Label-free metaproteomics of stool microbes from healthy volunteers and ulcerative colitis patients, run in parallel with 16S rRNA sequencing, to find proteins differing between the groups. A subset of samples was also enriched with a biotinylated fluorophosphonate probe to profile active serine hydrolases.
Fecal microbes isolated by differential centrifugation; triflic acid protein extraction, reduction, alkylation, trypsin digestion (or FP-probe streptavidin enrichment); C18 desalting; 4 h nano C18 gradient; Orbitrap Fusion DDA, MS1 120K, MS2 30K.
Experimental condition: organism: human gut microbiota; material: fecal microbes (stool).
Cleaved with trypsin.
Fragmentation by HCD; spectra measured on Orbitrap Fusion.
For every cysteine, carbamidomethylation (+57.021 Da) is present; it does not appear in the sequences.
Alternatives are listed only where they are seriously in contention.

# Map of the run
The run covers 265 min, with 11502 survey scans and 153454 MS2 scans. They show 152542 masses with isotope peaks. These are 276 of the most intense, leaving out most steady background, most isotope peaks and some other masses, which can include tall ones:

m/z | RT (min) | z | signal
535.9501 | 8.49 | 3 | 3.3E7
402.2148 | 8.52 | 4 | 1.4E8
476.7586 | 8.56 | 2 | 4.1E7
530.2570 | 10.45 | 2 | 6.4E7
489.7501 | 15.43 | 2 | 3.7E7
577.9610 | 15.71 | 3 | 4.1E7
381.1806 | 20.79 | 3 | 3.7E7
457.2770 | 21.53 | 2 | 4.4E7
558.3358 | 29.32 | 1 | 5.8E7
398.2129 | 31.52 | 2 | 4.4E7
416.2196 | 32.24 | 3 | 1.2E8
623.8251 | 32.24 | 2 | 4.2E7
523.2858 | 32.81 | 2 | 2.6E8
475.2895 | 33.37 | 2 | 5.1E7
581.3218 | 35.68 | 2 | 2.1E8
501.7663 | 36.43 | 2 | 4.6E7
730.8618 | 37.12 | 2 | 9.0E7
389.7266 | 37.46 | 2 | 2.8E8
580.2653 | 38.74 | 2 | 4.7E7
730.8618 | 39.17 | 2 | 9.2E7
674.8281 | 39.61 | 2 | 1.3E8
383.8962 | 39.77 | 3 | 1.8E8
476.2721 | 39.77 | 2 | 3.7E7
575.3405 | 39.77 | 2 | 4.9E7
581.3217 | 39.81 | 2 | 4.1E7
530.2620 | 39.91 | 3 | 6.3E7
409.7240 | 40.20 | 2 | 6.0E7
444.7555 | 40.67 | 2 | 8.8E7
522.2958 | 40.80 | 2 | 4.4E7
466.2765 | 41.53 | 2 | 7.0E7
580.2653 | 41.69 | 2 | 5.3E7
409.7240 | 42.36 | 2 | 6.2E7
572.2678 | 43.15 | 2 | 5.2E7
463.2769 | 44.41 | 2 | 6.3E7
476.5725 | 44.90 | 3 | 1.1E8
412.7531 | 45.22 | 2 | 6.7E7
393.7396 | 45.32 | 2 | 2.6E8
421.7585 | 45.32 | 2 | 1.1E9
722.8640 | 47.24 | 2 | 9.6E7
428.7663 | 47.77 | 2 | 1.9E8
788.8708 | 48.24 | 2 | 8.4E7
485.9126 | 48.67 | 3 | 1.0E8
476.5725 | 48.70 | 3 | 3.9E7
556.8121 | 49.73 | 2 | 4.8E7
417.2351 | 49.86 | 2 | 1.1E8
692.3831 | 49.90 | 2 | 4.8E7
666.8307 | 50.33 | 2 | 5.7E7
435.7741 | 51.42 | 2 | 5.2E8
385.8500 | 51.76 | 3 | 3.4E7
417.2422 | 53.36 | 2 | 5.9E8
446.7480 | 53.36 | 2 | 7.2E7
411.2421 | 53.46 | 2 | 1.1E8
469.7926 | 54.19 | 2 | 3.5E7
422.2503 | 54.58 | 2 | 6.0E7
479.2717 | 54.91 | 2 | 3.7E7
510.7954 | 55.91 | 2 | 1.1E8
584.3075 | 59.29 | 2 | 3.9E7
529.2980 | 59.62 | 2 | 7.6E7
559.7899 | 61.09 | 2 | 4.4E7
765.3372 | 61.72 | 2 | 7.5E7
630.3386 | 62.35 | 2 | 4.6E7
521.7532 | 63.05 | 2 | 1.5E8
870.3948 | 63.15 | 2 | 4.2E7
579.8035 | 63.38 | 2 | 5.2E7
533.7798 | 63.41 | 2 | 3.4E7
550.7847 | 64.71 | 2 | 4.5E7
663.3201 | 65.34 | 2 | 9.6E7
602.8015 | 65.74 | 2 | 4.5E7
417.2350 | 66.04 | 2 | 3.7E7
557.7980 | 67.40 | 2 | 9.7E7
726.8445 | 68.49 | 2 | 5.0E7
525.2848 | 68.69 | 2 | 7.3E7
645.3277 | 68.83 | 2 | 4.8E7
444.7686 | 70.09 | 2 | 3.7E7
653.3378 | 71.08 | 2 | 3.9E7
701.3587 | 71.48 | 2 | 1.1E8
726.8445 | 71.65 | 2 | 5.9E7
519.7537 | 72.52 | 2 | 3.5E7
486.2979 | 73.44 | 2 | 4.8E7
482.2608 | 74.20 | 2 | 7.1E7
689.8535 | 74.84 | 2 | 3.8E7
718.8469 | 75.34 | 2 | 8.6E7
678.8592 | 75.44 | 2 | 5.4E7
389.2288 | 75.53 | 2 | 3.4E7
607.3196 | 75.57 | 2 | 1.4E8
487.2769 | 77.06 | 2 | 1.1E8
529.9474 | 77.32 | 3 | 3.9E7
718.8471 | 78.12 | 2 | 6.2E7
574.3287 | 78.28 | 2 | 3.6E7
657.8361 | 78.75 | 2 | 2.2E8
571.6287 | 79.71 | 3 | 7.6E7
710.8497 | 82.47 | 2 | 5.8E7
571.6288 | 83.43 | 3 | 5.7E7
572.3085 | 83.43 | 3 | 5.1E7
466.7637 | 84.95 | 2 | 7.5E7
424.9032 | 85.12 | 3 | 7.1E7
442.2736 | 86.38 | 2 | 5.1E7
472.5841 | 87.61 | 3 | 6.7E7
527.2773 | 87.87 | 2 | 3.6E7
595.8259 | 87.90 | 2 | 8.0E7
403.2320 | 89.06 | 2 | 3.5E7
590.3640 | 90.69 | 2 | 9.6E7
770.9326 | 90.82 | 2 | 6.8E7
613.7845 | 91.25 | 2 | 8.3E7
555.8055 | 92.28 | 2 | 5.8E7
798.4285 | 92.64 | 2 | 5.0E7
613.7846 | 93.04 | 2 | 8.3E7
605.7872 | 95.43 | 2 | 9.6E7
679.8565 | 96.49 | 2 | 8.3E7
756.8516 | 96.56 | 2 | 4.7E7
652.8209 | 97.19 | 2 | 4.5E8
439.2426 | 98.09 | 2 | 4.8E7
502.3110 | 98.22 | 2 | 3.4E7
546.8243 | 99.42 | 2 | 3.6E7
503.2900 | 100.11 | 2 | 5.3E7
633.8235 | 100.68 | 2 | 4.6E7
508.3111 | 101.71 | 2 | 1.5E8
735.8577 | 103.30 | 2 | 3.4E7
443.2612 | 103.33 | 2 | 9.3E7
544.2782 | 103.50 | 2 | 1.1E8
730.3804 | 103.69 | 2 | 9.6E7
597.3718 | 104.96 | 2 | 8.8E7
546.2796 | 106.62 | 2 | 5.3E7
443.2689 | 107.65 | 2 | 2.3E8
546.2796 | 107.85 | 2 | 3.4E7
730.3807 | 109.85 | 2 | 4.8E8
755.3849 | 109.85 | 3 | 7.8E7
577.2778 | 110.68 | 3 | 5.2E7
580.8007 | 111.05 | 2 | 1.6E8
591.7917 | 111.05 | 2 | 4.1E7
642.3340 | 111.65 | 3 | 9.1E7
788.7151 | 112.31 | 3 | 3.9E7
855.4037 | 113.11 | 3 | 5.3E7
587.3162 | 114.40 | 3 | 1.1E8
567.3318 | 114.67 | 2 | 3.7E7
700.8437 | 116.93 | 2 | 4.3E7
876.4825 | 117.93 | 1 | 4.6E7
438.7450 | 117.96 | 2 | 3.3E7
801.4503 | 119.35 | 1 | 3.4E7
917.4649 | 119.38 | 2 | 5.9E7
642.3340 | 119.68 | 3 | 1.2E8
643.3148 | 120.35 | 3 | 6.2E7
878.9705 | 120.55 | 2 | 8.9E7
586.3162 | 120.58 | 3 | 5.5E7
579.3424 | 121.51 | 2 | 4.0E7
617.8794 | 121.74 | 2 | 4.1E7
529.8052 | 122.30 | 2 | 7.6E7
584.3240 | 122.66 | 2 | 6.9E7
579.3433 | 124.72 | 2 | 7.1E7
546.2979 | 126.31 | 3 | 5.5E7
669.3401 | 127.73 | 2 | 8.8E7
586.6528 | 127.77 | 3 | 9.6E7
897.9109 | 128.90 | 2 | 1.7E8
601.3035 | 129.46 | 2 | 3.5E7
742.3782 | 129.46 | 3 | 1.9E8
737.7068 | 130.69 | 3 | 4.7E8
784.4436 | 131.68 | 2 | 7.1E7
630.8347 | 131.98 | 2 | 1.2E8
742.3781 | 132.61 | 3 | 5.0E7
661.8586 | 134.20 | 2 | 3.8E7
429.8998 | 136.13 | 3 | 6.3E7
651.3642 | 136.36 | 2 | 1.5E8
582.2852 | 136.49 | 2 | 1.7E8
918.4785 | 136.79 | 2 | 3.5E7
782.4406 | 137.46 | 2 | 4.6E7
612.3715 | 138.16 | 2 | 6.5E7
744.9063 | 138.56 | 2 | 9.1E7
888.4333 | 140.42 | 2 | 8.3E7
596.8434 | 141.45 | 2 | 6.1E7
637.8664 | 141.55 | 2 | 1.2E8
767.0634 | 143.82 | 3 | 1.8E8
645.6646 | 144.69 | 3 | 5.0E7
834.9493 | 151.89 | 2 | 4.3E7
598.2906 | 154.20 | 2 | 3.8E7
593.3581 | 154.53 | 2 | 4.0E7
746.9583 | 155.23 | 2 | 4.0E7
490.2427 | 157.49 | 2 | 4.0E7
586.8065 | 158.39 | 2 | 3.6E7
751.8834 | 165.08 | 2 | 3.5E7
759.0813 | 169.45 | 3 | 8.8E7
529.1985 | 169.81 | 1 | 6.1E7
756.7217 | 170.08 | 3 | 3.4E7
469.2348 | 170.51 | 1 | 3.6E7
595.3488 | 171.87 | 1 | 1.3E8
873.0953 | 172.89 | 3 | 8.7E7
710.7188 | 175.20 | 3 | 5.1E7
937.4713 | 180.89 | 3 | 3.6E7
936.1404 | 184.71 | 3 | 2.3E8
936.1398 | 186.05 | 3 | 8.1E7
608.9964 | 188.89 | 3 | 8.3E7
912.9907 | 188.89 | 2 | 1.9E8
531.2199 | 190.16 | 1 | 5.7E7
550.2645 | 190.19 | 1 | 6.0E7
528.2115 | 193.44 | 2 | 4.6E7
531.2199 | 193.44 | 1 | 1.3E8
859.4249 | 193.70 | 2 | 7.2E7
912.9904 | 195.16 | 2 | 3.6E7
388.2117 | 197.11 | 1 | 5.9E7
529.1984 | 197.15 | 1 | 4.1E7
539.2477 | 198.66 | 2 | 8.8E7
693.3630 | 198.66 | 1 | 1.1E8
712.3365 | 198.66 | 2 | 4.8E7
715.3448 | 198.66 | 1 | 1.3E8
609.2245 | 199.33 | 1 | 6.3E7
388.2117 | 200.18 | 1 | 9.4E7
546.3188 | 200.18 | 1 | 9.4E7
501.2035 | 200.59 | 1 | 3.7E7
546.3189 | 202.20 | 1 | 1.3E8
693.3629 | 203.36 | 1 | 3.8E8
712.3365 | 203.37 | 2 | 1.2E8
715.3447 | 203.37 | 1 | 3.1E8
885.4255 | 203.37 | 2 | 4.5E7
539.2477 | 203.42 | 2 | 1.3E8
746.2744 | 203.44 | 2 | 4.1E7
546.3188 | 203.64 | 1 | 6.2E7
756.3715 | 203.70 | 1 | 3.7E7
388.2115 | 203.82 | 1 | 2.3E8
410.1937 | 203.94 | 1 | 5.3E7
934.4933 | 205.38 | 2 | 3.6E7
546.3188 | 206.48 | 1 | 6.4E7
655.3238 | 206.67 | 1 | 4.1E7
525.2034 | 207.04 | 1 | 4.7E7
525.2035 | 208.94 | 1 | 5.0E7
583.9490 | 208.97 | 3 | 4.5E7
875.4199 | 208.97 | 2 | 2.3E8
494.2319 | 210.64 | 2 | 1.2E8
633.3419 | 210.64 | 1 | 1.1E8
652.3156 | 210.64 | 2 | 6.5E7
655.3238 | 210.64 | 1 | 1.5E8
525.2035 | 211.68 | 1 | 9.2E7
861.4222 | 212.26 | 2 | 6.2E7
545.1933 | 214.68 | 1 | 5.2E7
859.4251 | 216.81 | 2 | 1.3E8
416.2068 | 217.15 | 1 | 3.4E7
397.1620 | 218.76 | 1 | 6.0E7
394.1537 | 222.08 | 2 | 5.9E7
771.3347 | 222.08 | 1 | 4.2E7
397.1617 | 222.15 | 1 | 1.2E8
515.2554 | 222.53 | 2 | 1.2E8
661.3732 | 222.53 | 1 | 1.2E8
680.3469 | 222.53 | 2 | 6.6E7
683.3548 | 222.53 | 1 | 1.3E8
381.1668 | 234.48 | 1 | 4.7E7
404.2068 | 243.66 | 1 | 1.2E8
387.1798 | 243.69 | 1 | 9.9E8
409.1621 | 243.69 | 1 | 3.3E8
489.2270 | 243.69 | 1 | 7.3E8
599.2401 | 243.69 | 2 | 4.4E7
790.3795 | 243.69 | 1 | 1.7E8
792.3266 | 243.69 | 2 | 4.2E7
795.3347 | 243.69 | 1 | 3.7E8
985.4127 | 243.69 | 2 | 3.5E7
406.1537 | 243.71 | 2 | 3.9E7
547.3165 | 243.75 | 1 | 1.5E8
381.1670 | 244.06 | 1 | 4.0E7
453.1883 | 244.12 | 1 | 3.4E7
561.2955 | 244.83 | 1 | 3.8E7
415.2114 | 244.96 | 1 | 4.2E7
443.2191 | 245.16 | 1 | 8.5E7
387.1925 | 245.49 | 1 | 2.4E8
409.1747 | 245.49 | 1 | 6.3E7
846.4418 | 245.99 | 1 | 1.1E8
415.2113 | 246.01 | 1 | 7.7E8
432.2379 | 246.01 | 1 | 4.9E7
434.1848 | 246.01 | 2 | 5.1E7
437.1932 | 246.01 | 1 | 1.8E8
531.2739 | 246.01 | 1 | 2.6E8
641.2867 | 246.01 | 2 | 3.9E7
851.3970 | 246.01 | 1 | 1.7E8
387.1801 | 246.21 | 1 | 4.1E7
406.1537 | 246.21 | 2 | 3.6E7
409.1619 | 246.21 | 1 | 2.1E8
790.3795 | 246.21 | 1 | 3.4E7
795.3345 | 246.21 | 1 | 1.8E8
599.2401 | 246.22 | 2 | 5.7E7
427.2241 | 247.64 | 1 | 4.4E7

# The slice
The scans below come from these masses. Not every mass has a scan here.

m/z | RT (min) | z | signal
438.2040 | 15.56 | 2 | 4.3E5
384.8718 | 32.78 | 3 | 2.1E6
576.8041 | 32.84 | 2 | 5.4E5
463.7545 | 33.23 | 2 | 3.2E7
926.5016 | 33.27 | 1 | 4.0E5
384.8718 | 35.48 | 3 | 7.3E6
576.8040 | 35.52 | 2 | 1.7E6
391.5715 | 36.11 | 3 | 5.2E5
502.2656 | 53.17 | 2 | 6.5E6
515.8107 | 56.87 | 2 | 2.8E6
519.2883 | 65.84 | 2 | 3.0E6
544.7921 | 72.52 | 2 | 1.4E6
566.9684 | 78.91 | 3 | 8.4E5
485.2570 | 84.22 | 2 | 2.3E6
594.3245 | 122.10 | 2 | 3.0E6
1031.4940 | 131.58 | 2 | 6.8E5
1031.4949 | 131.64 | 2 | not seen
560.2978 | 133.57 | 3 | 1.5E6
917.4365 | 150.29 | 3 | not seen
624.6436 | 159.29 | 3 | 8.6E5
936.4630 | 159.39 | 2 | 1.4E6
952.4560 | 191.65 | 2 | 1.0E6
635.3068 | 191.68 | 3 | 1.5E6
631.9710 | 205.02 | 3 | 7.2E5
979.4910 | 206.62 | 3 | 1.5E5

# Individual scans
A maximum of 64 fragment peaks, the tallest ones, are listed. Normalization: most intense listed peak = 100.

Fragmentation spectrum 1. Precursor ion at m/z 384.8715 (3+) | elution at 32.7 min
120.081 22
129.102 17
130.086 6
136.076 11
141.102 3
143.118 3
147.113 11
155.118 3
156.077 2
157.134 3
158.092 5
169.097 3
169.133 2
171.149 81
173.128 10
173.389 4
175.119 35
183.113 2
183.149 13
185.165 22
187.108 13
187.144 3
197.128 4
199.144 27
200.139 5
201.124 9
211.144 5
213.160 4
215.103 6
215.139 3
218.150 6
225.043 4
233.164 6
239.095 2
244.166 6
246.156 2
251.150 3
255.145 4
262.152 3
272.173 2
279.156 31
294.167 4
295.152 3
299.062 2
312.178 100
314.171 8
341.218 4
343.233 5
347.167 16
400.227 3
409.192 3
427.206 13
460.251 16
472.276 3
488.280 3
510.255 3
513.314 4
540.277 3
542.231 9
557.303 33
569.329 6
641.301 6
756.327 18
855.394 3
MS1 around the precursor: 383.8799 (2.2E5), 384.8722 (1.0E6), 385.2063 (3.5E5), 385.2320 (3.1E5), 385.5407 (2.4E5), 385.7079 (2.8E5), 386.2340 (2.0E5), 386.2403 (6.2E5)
Marked peaks:
y(1) 175.119
y(2) 312.178
y(3) 427.206
y(4) 542.231
y(5) 641.301
y(6) 756.327
y(7) 855.394
b(2) 199.144
y(1)-NH3 158.092
y(2)-H2O 294.167
y(2)-NH3 295.152
y(3)-H2O 409.192
a(2) 171.149
internal VD-CO 187.108
internal VD 215.103
internal VVD 314.171
Best match: VVVVDVDDHR 99%

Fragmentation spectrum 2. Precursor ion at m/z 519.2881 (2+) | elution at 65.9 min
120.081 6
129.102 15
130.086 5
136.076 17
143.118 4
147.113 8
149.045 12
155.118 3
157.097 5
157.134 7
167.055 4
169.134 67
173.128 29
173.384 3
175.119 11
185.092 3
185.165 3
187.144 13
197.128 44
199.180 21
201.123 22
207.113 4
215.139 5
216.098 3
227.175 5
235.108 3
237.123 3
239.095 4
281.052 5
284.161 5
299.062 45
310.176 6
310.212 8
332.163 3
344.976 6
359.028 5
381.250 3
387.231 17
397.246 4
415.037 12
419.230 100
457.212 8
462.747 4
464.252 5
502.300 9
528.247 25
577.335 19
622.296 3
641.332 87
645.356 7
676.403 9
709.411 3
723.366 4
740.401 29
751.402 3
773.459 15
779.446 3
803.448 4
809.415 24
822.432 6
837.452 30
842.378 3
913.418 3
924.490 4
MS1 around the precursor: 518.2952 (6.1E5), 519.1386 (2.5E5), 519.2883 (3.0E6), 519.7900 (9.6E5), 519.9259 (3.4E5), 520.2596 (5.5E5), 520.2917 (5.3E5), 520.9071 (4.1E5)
Marked peaks:
y(1) 147.113
y(2) 310.176
y(3) 457.212
y(4) 528.247
y(5) 641.332
y(6) 740.401
y(7) 837.452
y(7)++ 419.230
y(8) 924.490
y(8)++ 462.747
b(2) 201.123
b(4) 397.246
y(1)-H2O 129.102
y(1)-NH3 130.086
y(4)-CH4SO 464.252
y(5)-CH4SO 577.335
y(6)-CH4SO 676.403
y(7)-CH4SO 773.459
y(7)-CH4SO++ 387.231
a(2) 173.128
internal SP-CO 157.097
internal PV-CO 169.134
internal SP 185.092
internal PV 197.128
internal SPV 284.161
internal PVL 310.212
internal LAM(+15.99) 332.163
internal PVLA 381.250
Y immonium 136.076
Best match: LSPVLAM(+15.99)YK 99%

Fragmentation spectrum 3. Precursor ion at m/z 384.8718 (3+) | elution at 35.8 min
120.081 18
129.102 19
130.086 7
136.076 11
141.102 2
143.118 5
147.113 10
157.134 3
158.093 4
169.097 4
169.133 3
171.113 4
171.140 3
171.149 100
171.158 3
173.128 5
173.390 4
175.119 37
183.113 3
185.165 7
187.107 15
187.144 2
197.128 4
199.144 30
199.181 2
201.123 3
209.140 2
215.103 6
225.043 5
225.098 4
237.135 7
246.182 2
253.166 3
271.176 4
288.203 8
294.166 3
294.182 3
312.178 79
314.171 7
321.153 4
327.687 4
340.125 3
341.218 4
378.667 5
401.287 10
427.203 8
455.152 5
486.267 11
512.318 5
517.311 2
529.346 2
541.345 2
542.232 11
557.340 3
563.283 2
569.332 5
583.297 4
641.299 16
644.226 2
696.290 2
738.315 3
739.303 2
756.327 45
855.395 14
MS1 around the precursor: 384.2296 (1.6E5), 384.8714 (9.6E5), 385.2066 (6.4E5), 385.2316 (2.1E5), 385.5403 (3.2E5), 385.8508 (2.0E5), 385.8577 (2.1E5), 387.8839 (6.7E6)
The same precursor as scan 1, but 3 min later. The peaks in common include scan 1's b(2), y(1), y(2), y(3), y(4), y(5), y(6) and y(7).
Marked peaks:
y(1) 175.119
y(2) 312.178
y(3) 427.203
y(4) 542.232
y(5) 641.299
y(5)++ 321.153
y(6) 756.327
y(6)++ 378.667
y(7) 855.395
b(2) 199.144
y(1)-NH3 158.093
y(2)-H2O 294.166
y(6)-H2O 738.315
y(6)-NH3 739.303
a(2) 171.149
internal VD-CO 187.107
internal VD 215.103
internal VVD 314.171
Best match: VVVVDVDDHR 99%

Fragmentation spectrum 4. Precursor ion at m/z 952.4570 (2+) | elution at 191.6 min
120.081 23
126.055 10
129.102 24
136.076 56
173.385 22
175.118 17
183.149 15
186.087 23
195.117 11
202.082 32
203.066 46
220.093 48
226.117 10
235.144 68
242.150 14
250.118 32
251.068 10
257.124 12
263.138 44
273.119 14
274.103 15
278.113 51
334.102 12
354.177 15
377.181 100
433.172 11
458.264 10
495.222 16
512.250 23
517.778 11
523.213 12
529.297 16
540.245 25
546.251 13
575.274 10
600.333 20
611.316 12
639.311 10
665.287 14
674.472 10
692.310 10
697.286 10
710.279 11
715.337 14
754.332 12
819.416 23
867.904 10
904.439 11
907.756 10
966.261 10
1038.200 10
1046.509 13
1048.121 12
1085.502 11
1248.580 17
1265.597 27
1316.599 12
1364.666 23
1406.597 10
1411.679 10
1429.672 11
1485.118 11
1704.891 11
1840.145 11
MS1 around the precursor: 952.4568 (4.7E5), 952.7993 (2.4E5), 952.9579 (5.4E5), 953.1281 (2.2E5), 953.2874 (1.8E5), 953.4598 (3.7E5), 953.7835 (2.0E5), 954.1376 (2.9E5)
Marked peaks:
y(2) 220.093
y(8) 819.416
y(11) 1265.597
y(12) 1364.666
b(2) 263.138
b(3) 377.181
b(4) 540.245
b(5) 639.311
b(6) 754.332
b(8) 1085.502
b(11) 1429.672
b(11)++ 715.337
y(2)-H2O 202.082
y(2)-NH3 203.066
y(3)-H2O 273.119
y(3)-NH3 274.103
y(11)-NH3 1248.580
b(4)-NH3 523.213
a(2) 235.144
a(4) 512.250
a(5) 611.316
internal AN 186.087
internal YN-CO 250.118
internal AAN 257.124
internal YN 278.113
internal DW(+31.99) 334.102
internal VDW(+31.99) 433.172
internal VDW(+31.99)I 546.251
Y immonium 136.076
Best match: VYNYVDW(+31.99)IKDTIAANS 85%

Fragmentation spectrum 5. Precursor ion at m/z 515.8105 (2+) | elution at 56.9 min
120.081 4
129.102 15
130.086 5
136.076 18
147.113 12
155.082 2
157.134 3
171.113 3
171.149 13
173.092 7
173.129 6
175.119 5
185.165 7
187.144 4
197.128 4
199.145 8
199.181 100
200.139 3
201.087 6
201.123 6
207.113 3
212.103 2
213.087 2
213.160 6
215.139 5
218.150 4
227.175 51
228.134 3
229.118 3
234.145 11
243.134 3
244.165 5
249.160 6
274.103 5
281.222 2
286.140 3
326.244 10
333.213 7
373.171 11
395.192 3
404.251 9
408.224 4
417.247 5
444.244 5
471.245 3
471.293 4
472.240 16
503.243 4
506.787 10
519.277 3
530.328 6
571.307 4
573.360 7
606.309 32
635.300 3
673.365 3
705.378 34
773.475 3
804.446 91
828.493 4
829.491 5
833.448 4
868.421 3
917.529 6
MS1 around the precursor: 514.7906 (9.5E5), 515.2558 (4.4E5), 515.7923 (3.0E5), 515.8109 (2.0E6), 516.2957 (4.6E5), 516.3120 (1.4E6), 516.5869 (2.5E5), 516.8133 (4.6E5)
Marked peaks:
y(1) 147.113
y(2) 234.145
y(3) 333.213
y(4) 404.251
y(5) 519.277
y(6) 606.309
y(7) 705.378
y(8) 804.446
y(9) 917.529
b(2) 227.175
b(3) 326.244
y(1)-H2O 129.102
y(1)-NH3 130.086
a(2) 199.181
internal AV 171.113
internal VV-CO 171.149
internal IV-CO 185.165
internal VV 199.145
internal IV 213.160
internal SDA 274.103
internal DAV 286.140
internal VSDA 373.171
Best match: IIVVSDAVSK 99%

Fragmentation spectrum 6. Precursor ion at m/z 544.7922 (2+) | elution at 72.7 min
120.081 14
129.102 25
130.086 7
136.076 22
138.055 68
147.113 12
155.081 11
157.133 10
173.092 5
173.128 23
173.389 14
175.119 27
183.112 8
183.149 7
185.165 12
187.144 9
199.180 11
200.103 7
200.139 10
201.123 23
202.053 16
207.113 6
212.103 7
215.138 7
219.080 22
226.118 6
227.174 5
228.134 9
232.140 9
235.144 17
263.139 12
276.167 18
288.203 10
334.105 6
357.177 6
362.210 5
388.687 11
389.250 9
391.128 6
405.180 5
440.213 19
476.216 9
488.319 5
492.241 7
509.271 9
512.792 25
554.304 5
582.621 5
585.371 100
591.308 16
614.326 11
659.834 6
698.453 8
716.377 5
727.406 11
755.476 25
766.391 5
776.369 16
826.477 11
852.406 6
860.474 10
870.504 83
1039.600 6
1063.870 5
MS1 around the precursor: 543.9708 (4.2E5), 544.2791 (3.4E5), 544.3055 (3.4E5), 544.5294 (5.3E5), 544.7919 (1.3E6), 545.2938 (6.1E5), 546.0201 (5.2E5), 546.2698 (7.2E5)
Marked peaks:
y(1) 175.119
y(2) 288.203
y(3) 389.250
y(4) 488.319
y(5) 585.371
y(6) 698.453
y(7) 755.476
y(8) 870.504
y(9)++ 509.271
b(2) 219.080
b(3) 334.105
b(4) 391.128
b(2)-CH4SO 155.081
b(5)-CH4SO 440.213
parent-CH4SO++ 512.792
Best match: AM(+15.99)DGLPVTIR 99%

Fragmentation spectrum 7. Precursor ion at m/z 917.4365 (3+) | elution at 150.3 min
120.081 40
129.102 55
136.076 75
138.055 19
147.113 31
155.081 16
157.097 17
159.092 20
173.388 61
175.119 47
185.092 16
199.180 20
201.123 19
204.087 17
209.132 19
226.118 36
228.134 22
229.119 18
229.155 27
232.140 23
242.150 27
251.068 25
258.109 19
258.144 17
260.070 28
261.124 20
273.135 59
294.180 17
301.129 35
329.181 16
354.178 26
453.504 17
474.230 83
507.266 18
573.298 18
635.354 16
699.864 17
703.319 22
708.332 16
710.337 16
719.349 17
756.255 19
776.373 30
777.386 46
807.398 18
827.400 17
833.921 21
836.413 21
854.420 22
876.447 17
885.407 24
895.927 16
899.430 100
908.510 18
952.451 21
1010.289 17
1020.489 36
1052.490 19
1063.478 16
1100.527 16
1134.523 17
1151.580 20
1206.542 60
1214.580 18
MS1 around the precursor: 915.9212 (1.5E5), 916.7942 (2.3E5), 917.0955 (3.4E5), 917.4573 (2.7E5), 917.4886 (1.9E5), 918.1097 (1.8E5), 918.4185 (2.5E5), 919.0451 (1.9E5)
Marked peaks: no ion series assigned
Best match: unassigned

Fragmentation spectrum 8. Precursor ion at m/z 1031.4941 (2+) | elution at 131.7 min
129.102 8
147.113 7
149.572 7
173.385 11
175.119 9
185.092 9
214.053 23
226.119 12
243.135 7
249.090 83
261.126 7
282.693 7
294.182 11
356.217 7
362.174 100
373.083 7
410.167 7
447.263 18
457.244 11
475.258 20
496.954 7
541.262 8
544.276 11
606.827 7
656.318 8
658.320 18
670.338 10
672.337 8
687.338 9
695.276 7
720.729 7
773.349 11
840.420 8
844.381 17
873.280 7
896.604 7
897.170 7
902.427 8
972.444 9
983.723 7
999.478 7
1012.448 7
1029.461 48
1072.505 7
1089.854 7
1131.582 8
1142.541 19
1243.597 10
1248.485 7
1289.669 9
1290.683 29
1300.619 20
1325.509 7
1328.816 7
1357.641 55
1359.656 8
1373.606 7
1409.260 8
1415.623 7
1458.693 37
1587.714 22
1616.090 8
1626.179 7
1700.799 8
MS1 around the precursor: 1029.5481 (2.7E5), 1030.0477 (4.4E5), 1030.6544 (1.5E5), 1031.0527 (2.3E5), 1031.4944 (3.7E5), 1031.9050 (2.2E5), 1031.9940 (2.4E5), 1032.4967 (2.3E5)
Marked peaks:
y(1) 147.113
y(2) 294.182
y(3) 457.244
y(4) 544.276
y(5) 658.320
y(6) 773.349
y(7) 844.381
y(8) 972.444
y(9) 1029.461
y(10) 1142.541
y(11) 1243.597
y(12) 1300.619
y(13) 1357.641
y(14) 1458.693
y(15) 1587.714
y(16) 1700.799
b(2) 249.090
b(3) 362.174
b(4) 475.258
y(1)-H2O 129.102
b(2)-CH4SO 185.092
b(6)-H2O 687.338
b(9)-H2O 902.427
a(4) 447.263
internal LE 243.135
internal M(+15.99)L 261.126
internal LLE 356.217
Best match: TM(+15.99)LLETGGTIGQADNSYFK 99%

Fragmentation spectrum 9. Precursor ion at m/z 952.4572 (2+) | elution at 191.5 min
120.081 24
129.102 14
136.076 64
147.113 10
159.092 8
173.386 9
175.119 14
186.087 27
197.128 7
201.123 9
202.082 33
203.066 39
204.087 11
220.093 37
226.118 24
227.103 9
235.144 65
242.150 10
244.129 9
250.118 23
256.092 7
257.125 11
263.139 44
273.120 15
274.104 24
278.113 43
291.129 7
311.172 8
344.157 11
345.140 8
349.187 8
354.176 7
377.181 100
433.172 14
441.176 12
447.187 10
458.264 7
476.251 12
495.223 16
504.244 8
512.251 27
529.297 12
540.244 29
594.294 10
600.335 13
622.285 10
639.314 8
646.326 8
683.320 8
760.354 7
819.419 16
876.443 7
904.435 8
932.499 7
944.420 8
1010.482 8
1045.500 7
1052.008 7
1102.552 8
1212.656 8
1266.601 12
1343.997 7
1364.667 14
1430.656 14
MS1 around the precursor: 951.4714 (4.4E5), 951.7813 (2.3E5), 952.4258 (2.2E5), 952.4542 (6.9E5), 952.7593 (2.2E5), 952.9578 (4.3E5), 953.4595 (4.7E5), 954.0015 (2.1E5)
The same precursor as scan 4 and at about the same time. Recurring here: that scan's b(2), b(3), b(4), b(5), y(2), y(8) and y(12).
Marked peaks:
y(2) 220.093
y(3) 291.129
y(8) 819.419
y(9) 932.499
y(12) 1364.667
b(2) 263.139
b(3) 377.181
b(4) 540.244
b(5) 639.314
y(2)-H2O 202.082
y(2)-NH3 203.066
y(3)-H2O 273.120
y(3)-NH3 274.104
y(4)-H2O 344.157
y(4)-NH3 345.140
b(5)-NH3 622.285
a(2) 235.144
a(3) 349.187
a(4) 512.251
internal AN 186.087
internal KD 244.129
internal YN-CO 250.118
internal AAN 257.125
internal YN 278.113
internal VDW(+31.99) 433.172
internal YNY 441.176
internal DW(+31.99)I 447.187
internal IKDT 458.264
Y immonium 136.076
W immonium 159.092
Best match: VYNYVDW(+31.99)IKDTIAANS 85%

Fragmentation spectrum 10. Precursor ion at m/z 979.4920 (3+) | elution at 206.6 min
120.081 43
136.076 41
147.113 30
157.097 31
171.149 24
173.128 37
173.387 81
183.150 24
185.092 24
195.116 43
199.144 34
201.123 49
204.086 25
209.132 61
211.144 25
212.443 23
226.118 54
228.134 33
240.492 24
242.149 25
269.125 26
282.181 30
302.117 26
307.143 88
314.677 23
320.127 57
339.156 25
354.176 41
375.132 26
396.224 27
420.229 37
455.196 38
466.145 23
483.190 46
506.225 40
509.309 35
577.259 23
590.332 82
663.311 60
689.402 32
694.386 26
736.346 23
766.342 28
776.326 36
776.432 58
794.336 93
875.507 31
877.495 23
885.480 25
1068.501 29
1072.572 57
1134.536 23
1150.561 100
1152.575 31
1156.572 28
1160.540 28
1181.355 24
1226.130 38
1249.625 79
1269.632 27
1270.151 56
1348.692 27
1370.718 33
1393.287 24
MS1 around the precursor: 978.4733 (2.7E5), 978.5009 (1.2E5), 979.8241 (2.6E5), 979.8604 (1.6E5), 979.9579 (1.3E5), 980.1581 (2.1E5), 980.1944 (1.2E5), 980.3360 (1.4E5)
Marked peaks:
y(1) 147.113
y(2) 307.143
y(3) 420.229
y(5) 590.332
y(6) 689.402
y(7) 776.432
y(8) 875.507
y(10) 1150.561
y(11) 1249.625
y(12) 1348.692
b(3) 320.127
b(4) 483.190
b(7) 794.336
b(3)-H2O 302.117
b(7)-H2O 776.326
a(4) 455.196
a(7) 766.342
internal VCD 375.132
internal PIGQ 396.224
internal PIGQL 509.309
Y immonium 136.076
Best match: ATM(+15.99)YPDVPIGQLGQTVVCDVSVGLICK 99%

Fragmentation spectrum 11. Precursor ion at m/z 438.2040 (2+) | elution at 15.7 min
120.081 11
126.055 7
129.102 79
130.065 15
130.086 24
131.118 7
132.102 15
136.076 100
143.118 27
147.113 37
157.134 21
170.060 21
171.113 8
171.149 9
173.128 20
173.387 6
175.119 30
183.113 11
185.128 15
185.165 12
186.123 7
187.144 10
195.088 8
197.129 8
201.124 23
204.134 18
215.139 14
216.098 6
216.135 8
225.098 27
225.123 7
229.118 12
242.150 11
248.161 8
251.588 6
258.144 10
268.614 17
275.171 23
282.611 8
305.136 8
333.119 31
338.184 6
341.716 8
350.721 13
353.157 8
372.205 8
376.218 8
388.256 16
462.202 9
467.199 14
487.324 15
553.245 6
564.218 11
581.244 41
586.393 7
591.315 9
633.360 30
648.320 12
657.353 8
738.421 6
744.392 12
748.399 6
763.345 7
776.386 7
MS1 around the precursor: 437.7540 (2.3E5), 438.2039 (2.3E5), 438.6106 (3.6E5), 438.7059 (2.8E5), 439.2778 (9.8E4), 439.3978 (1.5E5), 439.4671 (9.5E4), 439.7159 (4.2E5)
Marked peaks:
y(1) 132.102
b(2) 225.098
b(3) 353.157
b(4) 467.199
b(5) 581.244
b(5)-NH3 564.218
b(5)-NH3++ 282.611
a(5) 553.245
Y immonium 136.076
Best match: HSQNNYL 95%

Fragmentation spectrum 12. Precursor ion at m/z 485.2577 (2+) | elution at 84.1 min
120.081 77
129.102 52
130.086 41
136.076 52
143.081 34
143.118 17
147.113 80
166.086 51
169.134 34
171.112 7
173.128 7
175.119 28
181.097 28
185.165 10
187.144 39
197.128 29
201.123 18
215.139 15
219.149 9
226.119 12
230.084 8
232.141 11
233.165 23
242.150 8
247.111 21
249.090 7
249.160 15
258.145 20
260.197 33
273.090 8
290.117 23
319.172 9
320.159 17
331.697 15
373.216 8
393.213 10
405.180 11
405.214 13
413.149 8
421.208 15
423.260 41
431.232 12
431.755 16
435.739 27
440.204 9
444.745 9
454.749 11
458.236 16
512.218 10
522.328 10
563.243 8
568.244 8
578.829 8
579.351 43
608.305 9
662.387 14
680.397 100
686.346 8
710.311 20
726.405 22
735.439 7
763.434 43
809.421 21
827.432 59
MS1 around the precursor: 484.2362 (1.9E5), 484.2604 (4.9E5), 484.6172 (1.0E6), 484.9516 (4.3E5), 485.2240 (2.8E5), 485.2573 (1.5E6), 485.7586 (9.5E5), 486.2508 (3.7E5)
Marked peaks:
y(1) 147.113
y(2) 260.197
y(3) 423.260
y(4) 522.328
y(5) 579.351
y(6) 680.397
y(7) 827.432
b(1) 143.081
b(2) 290.117
b(6) 710.311
y(1)-H2O 129.102
y(1)-NH3 130.086
y(6)-H2O 662.387
y(6)-H2O++ 331.697
y(7)-CH4SO 763.434
y(7)-H2O 809.421
y(7)-H2O++ 405.214
b(2)-CH4SO 226.119
internal M(+15.99)T 249.090
internal TGV 258.145
internal GVY 320.159
internal M(+15.99)TGV 405.180
internal TGVY 421.208
Y immonium 136.076
Best match: (+43.01)-VM(+15.99)TGVYIK 80%

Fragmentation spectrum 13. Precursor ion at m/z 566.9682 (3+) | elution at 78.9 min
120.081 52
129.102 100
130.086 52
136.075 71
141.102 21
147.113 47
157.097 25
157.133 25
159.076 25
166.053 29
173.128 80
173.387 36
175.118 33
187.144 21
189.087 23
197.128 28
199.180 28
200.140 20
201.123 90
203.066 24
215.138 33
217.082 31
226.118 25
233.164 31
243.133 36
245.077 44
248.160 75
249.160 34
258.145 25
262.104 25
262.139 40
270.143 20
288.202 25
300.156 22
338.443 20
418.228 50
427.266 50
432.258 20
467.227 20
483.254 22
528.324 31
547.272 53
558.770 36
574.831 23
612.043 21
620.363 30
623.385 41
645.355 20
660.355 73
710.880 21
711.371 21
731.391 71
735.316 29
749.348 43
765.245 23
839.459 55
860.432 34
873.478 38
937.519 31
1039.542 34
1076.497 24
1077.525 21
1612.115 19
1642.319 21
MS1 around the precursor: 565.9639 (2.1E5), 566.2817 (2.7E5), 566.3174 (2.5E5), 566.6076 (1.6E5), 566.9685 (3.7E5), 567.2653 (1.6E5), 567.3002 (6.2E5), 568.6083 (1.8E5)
Marked peaks:
y(1) 147.113
y(2) 262.139
y(4) 418.228
y(5) 547.272
y(6) 660.355
y(7) 731.391
y(8) 860.432
y(10) 1076.497
b(4) 427.266
b(6) 623.385
b(8) 839.459
b(10) 1039.542
y(1)-H2O 129.102
y(1)-NH3 130.086
internal LEG 300.156
Best match: KLNAPVSEEALEGVDK 99%

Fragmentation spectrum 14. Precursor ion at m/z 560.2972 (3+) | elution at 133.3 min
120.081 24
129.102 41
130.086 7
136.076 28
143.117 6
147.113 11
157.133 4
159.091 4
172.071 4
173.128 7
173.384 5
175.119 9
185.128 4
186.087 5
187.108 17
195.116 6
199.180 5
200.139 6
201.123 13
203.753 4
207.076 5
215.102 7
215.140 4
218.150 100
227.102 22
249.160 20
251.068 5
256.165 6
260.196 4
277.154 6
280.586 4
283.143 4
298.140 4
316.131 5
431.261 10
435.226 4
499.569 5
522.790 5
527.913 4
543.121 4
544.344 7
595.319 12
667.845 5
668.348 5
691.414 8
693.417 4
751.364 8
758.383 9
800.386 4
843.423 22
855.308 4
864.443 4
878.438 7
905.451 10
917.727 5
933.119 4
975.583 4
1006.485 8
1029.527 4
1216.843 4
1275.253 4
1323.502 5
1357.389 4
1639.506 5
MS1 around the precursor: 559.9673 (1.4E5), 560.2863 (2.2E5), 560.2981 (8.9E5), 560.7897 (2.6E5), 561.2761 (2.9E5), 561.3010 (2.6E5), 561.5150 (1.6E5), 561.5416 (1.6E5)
Marked peaks: no ion series assigned
Best match: no peptide assigned

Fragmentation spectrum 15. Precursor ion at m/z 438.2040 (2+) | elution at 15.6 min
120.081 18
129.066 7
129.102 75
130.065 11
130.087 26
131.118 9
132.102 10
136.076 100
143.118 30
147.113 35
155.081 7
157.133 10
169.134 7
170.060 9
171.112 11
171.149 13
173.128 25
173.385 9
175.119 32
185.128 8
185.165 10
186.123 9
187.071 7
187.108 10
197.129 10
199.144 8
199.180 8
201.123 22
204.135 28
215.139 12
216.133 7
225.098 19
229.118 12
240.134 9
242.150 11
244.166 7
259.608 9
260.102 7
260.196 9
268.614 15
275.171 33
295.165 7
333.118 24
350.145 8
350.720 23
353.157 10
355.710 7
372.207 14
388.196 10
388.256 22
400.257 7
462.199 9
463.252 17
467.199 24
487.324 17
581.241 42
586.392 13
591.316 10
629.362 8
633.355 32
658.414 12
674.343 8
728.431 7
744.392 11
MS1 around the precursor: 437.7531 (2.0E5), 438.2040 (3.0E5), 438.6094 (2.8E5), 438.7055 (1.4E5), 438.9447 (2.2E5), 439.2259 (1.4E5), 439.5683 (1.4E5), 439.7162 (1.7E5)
The same precursor as scan 11 and at about the same time. The peaks in common include that scan's b(2), b(3), b(4), b(5) and y(1).
Marked peaks:
y(1) 132.102
y(2) 295.165
b(2) 225.098
b(3) 353.157
b(4) 467.199
b(5) 581.241
Y immonium 136.076
Best match: HSQNNYL 50%

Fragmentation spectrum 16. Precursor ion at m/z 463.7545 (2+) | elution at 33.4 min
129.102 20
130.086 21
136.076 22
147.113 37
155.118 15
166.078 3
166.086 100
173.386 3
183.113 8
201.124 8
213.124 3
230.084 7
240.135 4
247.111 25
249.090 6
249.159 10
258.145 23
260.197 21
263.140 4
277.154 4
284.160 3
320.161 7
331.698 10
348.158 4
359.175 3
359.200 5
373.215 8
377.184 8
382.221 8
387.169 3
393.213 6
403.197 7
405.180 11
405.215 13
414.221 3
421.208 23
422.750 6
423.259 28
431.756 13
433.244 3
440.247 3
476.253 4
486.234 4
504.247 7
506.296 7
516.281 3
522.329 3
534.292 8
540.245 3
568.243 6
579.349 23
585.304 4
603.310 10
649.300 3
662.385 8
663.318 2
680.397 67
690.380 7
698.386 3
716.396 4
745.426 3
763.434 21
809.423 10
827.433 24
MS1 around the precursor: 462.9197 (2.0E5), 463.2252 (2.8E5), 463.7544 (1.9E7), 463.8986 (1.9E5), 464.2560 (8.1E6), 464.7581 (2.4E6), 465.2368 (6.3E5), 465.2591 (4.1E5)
Marked peaks:
y(1) 147.113
y(2) 260.197
y(3) 423.259
y(4) 522.329
y(5) 579.349
y(6) 680.397
y(7) 827.433
y(7)++ 414.221
b(2) 247.111
b(3) 348.158
b(4) 405.180
b(5) 504.247
y(1)-H2O 129.102
y(1)-NH3 130.086
y(6)-H2O 662.385
y(6)-H2O++ 331.698
y(7)-CH4SO 763.434
y(7)-H2O 809.423
y(7)-CH4SO++ 382.221
y(7)-H2O++ 405.215
b(2)-CH4SO 183.113
b(3)-CH4SO 284.160
b(4)-H2O 387.169
b(5)-CH4SO 440.247
b(5)-H2O 486.234
b(6)-CH4SO 603.310
b(6)-H2O 649.300
b(7)-CH4SO 716.396
a(3) 320.161
a(4) 377.184
a(5) 476.253
parent-CH4SO++ 431.756
internal TGV-H2O 240.135
internal M(+15.99)T 249.090
internal YI-CO 249.159
internal TGV 258.145
internal VY 263.140
internal YI 277.154
internal TGVY 421.208
internal GVYI 433.244
Y immonium 136.076
Best match: VM(+15.99)TGVYIK 99%

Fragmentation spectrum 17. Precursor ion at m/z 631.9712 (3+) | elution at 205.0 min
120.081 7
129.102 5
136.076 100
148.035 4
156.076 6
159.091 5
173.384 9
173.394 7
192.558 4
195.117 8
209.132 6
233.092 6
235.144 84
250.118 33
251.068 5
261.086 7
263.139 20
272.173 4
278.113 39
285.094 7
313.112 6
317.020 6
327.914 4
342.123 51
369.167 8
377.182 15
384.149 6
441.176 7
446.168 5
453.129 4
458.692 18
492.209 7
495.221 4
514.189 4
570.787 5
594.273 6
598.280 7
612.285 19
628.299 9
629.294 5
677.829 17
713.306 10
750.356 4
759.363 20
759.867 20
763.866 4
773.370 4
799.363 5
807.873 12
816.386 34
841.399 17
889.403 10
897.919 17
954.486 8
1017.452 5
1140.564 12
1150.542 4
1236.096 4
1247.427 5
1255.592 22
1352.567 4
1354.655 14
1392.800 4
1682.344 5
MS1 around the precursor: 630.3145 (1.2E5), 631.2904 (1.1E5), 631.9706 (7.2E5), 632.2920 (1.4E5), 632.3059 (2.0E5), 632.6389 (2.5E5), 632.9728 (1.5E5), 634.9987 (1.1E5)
Marked peaks: no ion series assigned
Best match: none found

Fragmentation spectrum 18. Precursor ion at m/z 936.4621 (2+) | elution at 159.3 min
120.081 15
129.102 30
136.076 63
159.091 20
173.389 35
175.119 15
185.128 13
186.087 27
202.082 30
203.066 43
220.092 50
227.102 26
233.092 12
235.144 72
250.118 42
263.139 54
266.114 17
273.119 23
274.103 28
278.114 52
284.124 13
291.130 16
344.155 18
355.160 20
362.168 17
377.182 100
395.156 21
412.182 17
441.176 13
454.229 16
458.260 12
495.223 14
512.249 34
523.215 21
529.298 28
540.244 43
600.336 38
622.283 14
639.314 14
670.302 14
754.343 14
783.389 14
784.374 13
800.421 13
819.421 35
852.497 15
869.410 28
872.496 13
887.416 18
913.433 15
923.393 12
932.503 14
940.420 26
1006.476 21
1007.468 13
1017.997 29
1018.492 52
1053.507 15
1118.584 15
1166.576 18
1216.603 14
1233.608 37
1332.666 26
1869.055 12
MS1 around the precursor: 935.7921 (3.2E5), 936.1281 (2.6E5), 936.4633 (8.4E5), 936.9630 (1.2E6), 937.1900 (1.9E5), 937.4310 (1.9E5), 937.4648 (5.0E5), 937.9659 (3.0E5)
Against scan 4, this peptide measures about 31.99 Da lighter. The peaks in common include that scan's b(2), b(3), b(4), b(5), b(6), y(2) and y(8). Shifted by that mass: that scan's b(8) to 1053.507, y(11) to 1233.608, y(12) to 1332.666.
Marked peaks:
y(2) 220.092
y(3) 291.130
y(4) 362.168
y(8) 819.421
y(9) 932.503
y(10) 1118.584
y(11) 1233.608
y(12) 1332.666
b(2) 263.139
b(3) 377.182
b(4) 540.244
b(5) 639.314
b(6) 754.343
b(7) 940.420
b(8) 1053.507
y(2)-H2O 202.082
y(2)-NH3 203.066
y(3)-H2O 273.119
y(3)-NH3 274.103
y(4)-H2O 344.155
b(4)-NH3 523.215
b(5)-NH3 622.283
b(7)-NH3 923.393
a(2) 235.144
a(4) 512.249
internal IA 185.128
internal AN 186.087
internal YN-CO 250.118
internal YN 278.114
internal YNY 441.176
internal IKDT 458.260
Y immonium 136.076
W immonium 159.091
Best match: VYNYVDWIKDTIAANS 99%

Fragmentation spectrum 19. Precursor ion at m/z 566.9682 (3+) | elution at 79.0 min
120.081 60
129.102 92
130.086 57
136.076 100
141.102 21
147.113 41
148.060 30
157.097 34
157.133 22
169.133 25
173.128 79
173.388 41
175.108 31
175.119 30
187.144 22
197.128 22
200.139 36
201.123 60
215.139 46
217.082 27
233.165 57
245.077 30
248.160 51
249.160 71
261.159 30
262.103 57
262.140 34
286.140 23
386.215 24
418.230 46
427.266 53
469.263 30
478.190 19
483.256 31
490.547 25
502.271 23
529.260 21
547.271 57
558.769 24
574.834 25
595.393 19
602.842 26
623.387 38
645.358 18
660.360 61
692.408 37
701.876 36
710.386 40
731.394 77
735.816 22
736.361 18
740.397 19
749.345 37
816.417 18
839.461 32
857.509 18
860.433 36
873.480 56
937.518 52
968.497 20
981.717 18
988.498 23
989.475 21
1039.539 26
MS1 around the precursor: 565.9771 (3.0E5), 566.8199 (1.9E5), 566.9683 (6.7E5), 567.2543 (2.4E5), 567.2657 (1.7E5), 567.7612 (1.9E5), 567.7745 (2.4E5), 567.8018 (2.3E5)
Same precursor as scan 13 and at about the same time. The peaks in common include scan 13's b(10), y(1), y(2), y(4), y(5), y(6), y(7) and y(8).
Marked peaks:
y(1) 147.113
y(2) 262.140
y(4) 418.230
y(5) 547.271
y(6) 660.360
y(7) 731.394
y(8) 860.433
y(9) 989.475
b(4) 427.266
b(6) 623.387
b(8) 839.461
b(9) 968.497
b(10) 1039.539
y(1)-H2O 129.102
y(1)-NH3 130.086
y(5)-H2O 529.260
b(7)-H2O 692.408
a(6) 595.393
internal EGV 286.140
Best match: KLNAPVSEEALEGVDK 99%

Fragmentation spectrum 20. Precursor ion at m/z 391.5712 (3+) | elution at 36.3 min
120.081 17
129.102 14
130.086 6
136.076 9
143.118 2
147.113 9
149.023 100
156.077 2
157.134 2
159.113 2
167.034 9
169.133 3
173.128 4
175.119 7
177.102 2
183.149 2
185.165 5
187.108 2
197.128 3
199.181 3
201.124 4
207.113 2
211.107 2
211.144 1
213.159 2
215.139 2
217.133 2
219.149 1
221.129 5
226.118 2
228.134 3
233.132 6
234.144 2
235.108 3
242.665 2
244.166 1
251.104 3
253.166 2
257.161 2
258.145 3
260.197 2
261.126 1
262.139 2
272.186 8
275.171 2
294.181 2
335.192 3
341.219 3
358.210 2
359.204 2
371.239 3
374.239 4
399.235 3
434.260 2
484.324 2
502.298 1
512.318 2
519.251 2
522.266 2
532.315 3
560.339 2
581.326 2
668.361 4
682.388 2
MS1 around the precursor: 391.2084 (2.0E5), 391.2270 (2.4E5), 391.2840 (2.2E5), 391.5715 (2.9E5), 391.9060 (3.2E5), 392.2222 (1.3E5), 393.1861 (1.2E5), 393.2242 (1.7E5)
Marked peaks:
y(1) 147.113
y(2) 275.171
y(3) 374.239
y(5) 560.339
b(3) 399.235
b(4) 512.318
y(1)-H2O 129.102
y(1)-NH3 130.086
y(2)-H2O 257.161
y(2)-NH3 258.145
b(2)-NH3 253.166
b(6)-H2O 682.388
a(3) 371.239
a(4) 484.324
Best match: IRELTSVVQK 90%

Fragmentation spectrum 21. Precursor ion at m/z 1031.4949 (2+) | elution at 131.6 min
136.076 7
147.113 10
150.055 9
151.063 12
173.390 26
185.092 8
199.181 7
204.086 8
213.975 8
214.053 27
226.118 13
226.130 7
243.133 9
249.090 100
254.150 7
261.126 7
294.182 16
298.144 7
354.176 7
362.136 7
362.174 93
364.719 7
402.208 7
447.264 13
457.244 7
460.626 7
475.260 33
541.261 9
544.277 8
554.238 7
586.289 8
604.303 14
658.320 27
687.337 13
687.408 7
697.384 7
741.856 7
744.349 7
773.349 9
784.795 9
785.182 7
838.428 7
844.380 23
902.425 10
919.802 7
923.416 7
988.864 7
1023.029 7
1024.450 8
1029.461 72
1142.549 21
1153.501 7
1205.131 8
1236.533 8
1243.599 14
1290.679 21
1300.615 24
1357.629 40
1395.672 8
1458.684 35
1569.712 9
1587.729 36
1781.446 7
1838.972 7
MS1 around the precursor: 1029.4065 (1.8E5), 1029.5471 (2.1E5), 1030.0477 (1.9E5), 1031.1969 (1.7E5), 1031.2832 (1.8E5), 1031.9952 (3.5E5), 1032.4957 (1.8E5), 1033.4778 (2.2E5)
Same precursor as scan 8 and at about the same time. Recurring here: scan 8's y(7), y(9), y(10), y(11), y(12), y(13), y(14) and y(15).
Marked peaks:
y(1) 147.113
y(2) 294.182
y(3) 457.244
y(4) 544.277
y(5) 658.320
y(6) 773.349
y(7) 844.380
y(9) 1029.461
y(10) 1142.549
y(11) 1243.599
y(12) 1300.615
y(13) 1357.629
y(14) 1458.684
y(15) 1587.729
b(2) 249.090
b(3) 362.174
b(4) 475.260
b(5) 604.303
y(15)-H2O 1569.712
b(2)-CH4SO 185.092
b(5)-H2O 586.289
b(6)-H2O 687.337
b(9)-H2O 902.425
a(4) 447.264
internal LE 243.133
internal M(+15.99)L 261.126
Y immonium 136.076
Best match: TM(+15.99)LLETGGTIGQADNSYFK 99%

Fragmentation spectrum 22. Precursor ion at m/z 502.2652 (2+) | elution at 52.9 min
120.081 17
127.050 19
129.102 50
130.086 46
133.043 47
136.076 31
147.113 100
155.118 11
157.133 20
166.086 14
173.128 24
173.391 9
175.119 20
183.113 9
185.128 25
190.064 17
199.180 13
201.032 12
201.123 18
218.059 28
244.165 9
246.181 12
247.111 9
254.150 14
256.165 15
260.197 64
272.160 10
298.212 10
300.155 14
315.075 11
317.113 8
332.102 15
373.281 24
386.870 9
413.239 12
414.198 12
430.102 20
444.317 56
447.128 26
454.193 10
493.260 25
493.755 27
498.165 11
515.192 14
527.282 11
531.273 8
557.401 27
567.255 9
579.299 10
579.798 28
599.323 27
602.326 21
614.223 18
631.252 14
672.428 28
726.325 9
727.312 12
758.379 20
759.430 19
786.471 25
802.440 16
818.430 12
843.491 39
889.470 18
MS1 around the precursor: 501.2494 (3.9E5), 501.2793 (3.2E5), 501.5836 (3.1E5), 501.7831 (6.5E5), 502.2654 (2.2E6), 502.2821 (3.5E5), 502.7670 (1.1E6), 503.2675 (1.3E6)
Marked peaks:
y(1) 147.113
y(2) 260.197
y(3) 373.281
y(4) 444.317
y(5) 557.401
y(6) 672.428
y(7) 786.471
y(8) 843.491
b(2) 218.059
b(3) 332.102
b(4) 447.128
b(6) 631.252
y(1)-H2O 129.102
y(1)-NH3 130.086
b(3)-NH3 315.075
b(4)-NH3 430.102
b(6)-NH3 614.223
b(7)-H2O 726.325
b(7)-NH3 727.312
a(1) 133.043
a(2) 190.064
parent-H2O++ 493.260
parent-NH3++ 493.755
internal IA-CO 157.133
internal IA 185.128
internal IAL 298.212
internal DIA 300.155
internal DIAL 413.239
internal NDIA 414.198
Best match: CGNDIALIK 99%

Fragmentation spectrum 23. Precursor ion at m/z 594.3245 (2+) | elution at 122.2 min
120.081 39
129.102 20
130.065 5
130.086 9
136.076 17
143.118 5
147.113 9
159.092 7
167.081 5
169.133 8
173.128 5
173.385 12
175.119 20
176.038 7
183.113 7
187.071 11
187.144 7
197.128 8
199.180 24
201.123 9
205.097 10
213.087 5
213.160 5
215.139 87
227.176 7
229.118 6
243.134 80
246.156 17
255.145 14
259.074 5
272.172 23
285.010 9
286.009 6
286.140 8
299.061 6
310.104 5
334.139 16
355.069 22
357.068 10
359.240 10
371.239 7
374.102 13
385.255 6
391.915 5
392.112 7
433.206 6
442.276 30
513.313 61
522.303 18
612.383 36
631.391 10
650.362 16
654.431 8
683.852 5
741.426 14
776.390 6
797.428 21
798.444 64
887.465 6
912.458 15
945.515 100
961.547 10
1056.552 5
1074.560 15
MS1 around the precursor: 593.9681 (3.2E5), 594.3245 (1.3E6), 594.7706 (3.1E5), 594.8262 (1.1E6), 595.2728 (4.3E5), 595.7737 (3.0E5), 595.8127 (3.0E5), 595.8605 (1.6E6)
Marked peaks:
y(1) 175.119
y(2) 272.172
y(3) 385.255
y(4) 442.276
y(5) 513.313
y(6) 612.383
y(7) 741.426
y(8) 798.444
y(9) 945.515
y(10) 1074.560
b(2) 243.134
y(2)-NH3 255.145
y(10)-H2O 1056.552
a(2) 215.139
internal GE 187.071
internal EV-CO 201.123
internal FG 205.097
internal EV 229.118
internal GEV 286.140
internal Q(+0.98)FG 334.139
internal FGEV 433.206
F immonium 120.081
Best match: LQ(+0.98)FGEVAGLPR 99%

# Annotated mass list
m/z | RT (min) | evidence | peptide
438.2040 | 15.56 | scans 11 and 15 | HSQNNYL
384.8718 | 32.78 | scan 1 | VVVVDVDDHR
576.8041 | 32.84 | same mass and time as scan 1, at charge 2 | VVVVDVDDHR
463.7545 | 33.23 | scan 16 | VM(+15.99)TGVYIK
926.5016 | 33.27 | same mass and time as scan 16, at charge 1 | VM(+15.99)TGVYIK
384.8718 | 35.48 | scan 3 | VVVVDVDDHR
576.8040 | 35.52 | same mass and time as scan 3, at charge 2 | VVVVDVDDHR
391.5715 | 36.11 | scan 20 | IRELTSVVQK
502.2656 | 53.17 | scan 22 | CGNDIALIK
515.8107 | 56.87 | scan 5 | IIVVSDAVSK
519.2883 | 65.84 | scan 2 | LSPVLAM(+15.99)YK
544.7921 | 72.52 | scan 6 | AM(+15.99)DGLPVTIR
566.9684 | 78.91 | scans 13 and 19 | KLNAPVSEEALEGVDK
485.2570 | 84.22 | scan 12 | (+43.01)-VM(+15.99)TGVYIK (uncertain)
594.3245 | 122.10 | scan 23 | LQ(+0.98)FGEVAGLPR
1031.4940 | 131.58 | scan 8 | TM(+15.99)LLETGGTIGQADNSYFK
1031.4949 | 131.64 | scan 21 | TM(+15.99)LLETGGTIGQADNSYFK
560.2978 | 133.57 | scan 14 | unknown
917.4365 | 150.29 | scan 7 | unknown
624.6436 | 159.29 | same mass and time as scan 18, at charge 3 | VYNYVDWIKDTIAANS
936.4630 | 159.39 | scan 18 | VYNYVDWIKDTIAANS
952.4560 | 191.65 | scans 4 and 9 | VYNYVDW(+31.99)IKDTIAANS
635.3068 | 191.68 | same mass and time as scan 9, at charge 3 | VYNYVDW(+31.99)IKDTIAANS
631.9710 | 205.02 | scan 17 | unknown
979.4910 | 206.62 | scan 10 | ATM(+15.99)YPDVPIGQLGQTVVCDVSVGLICK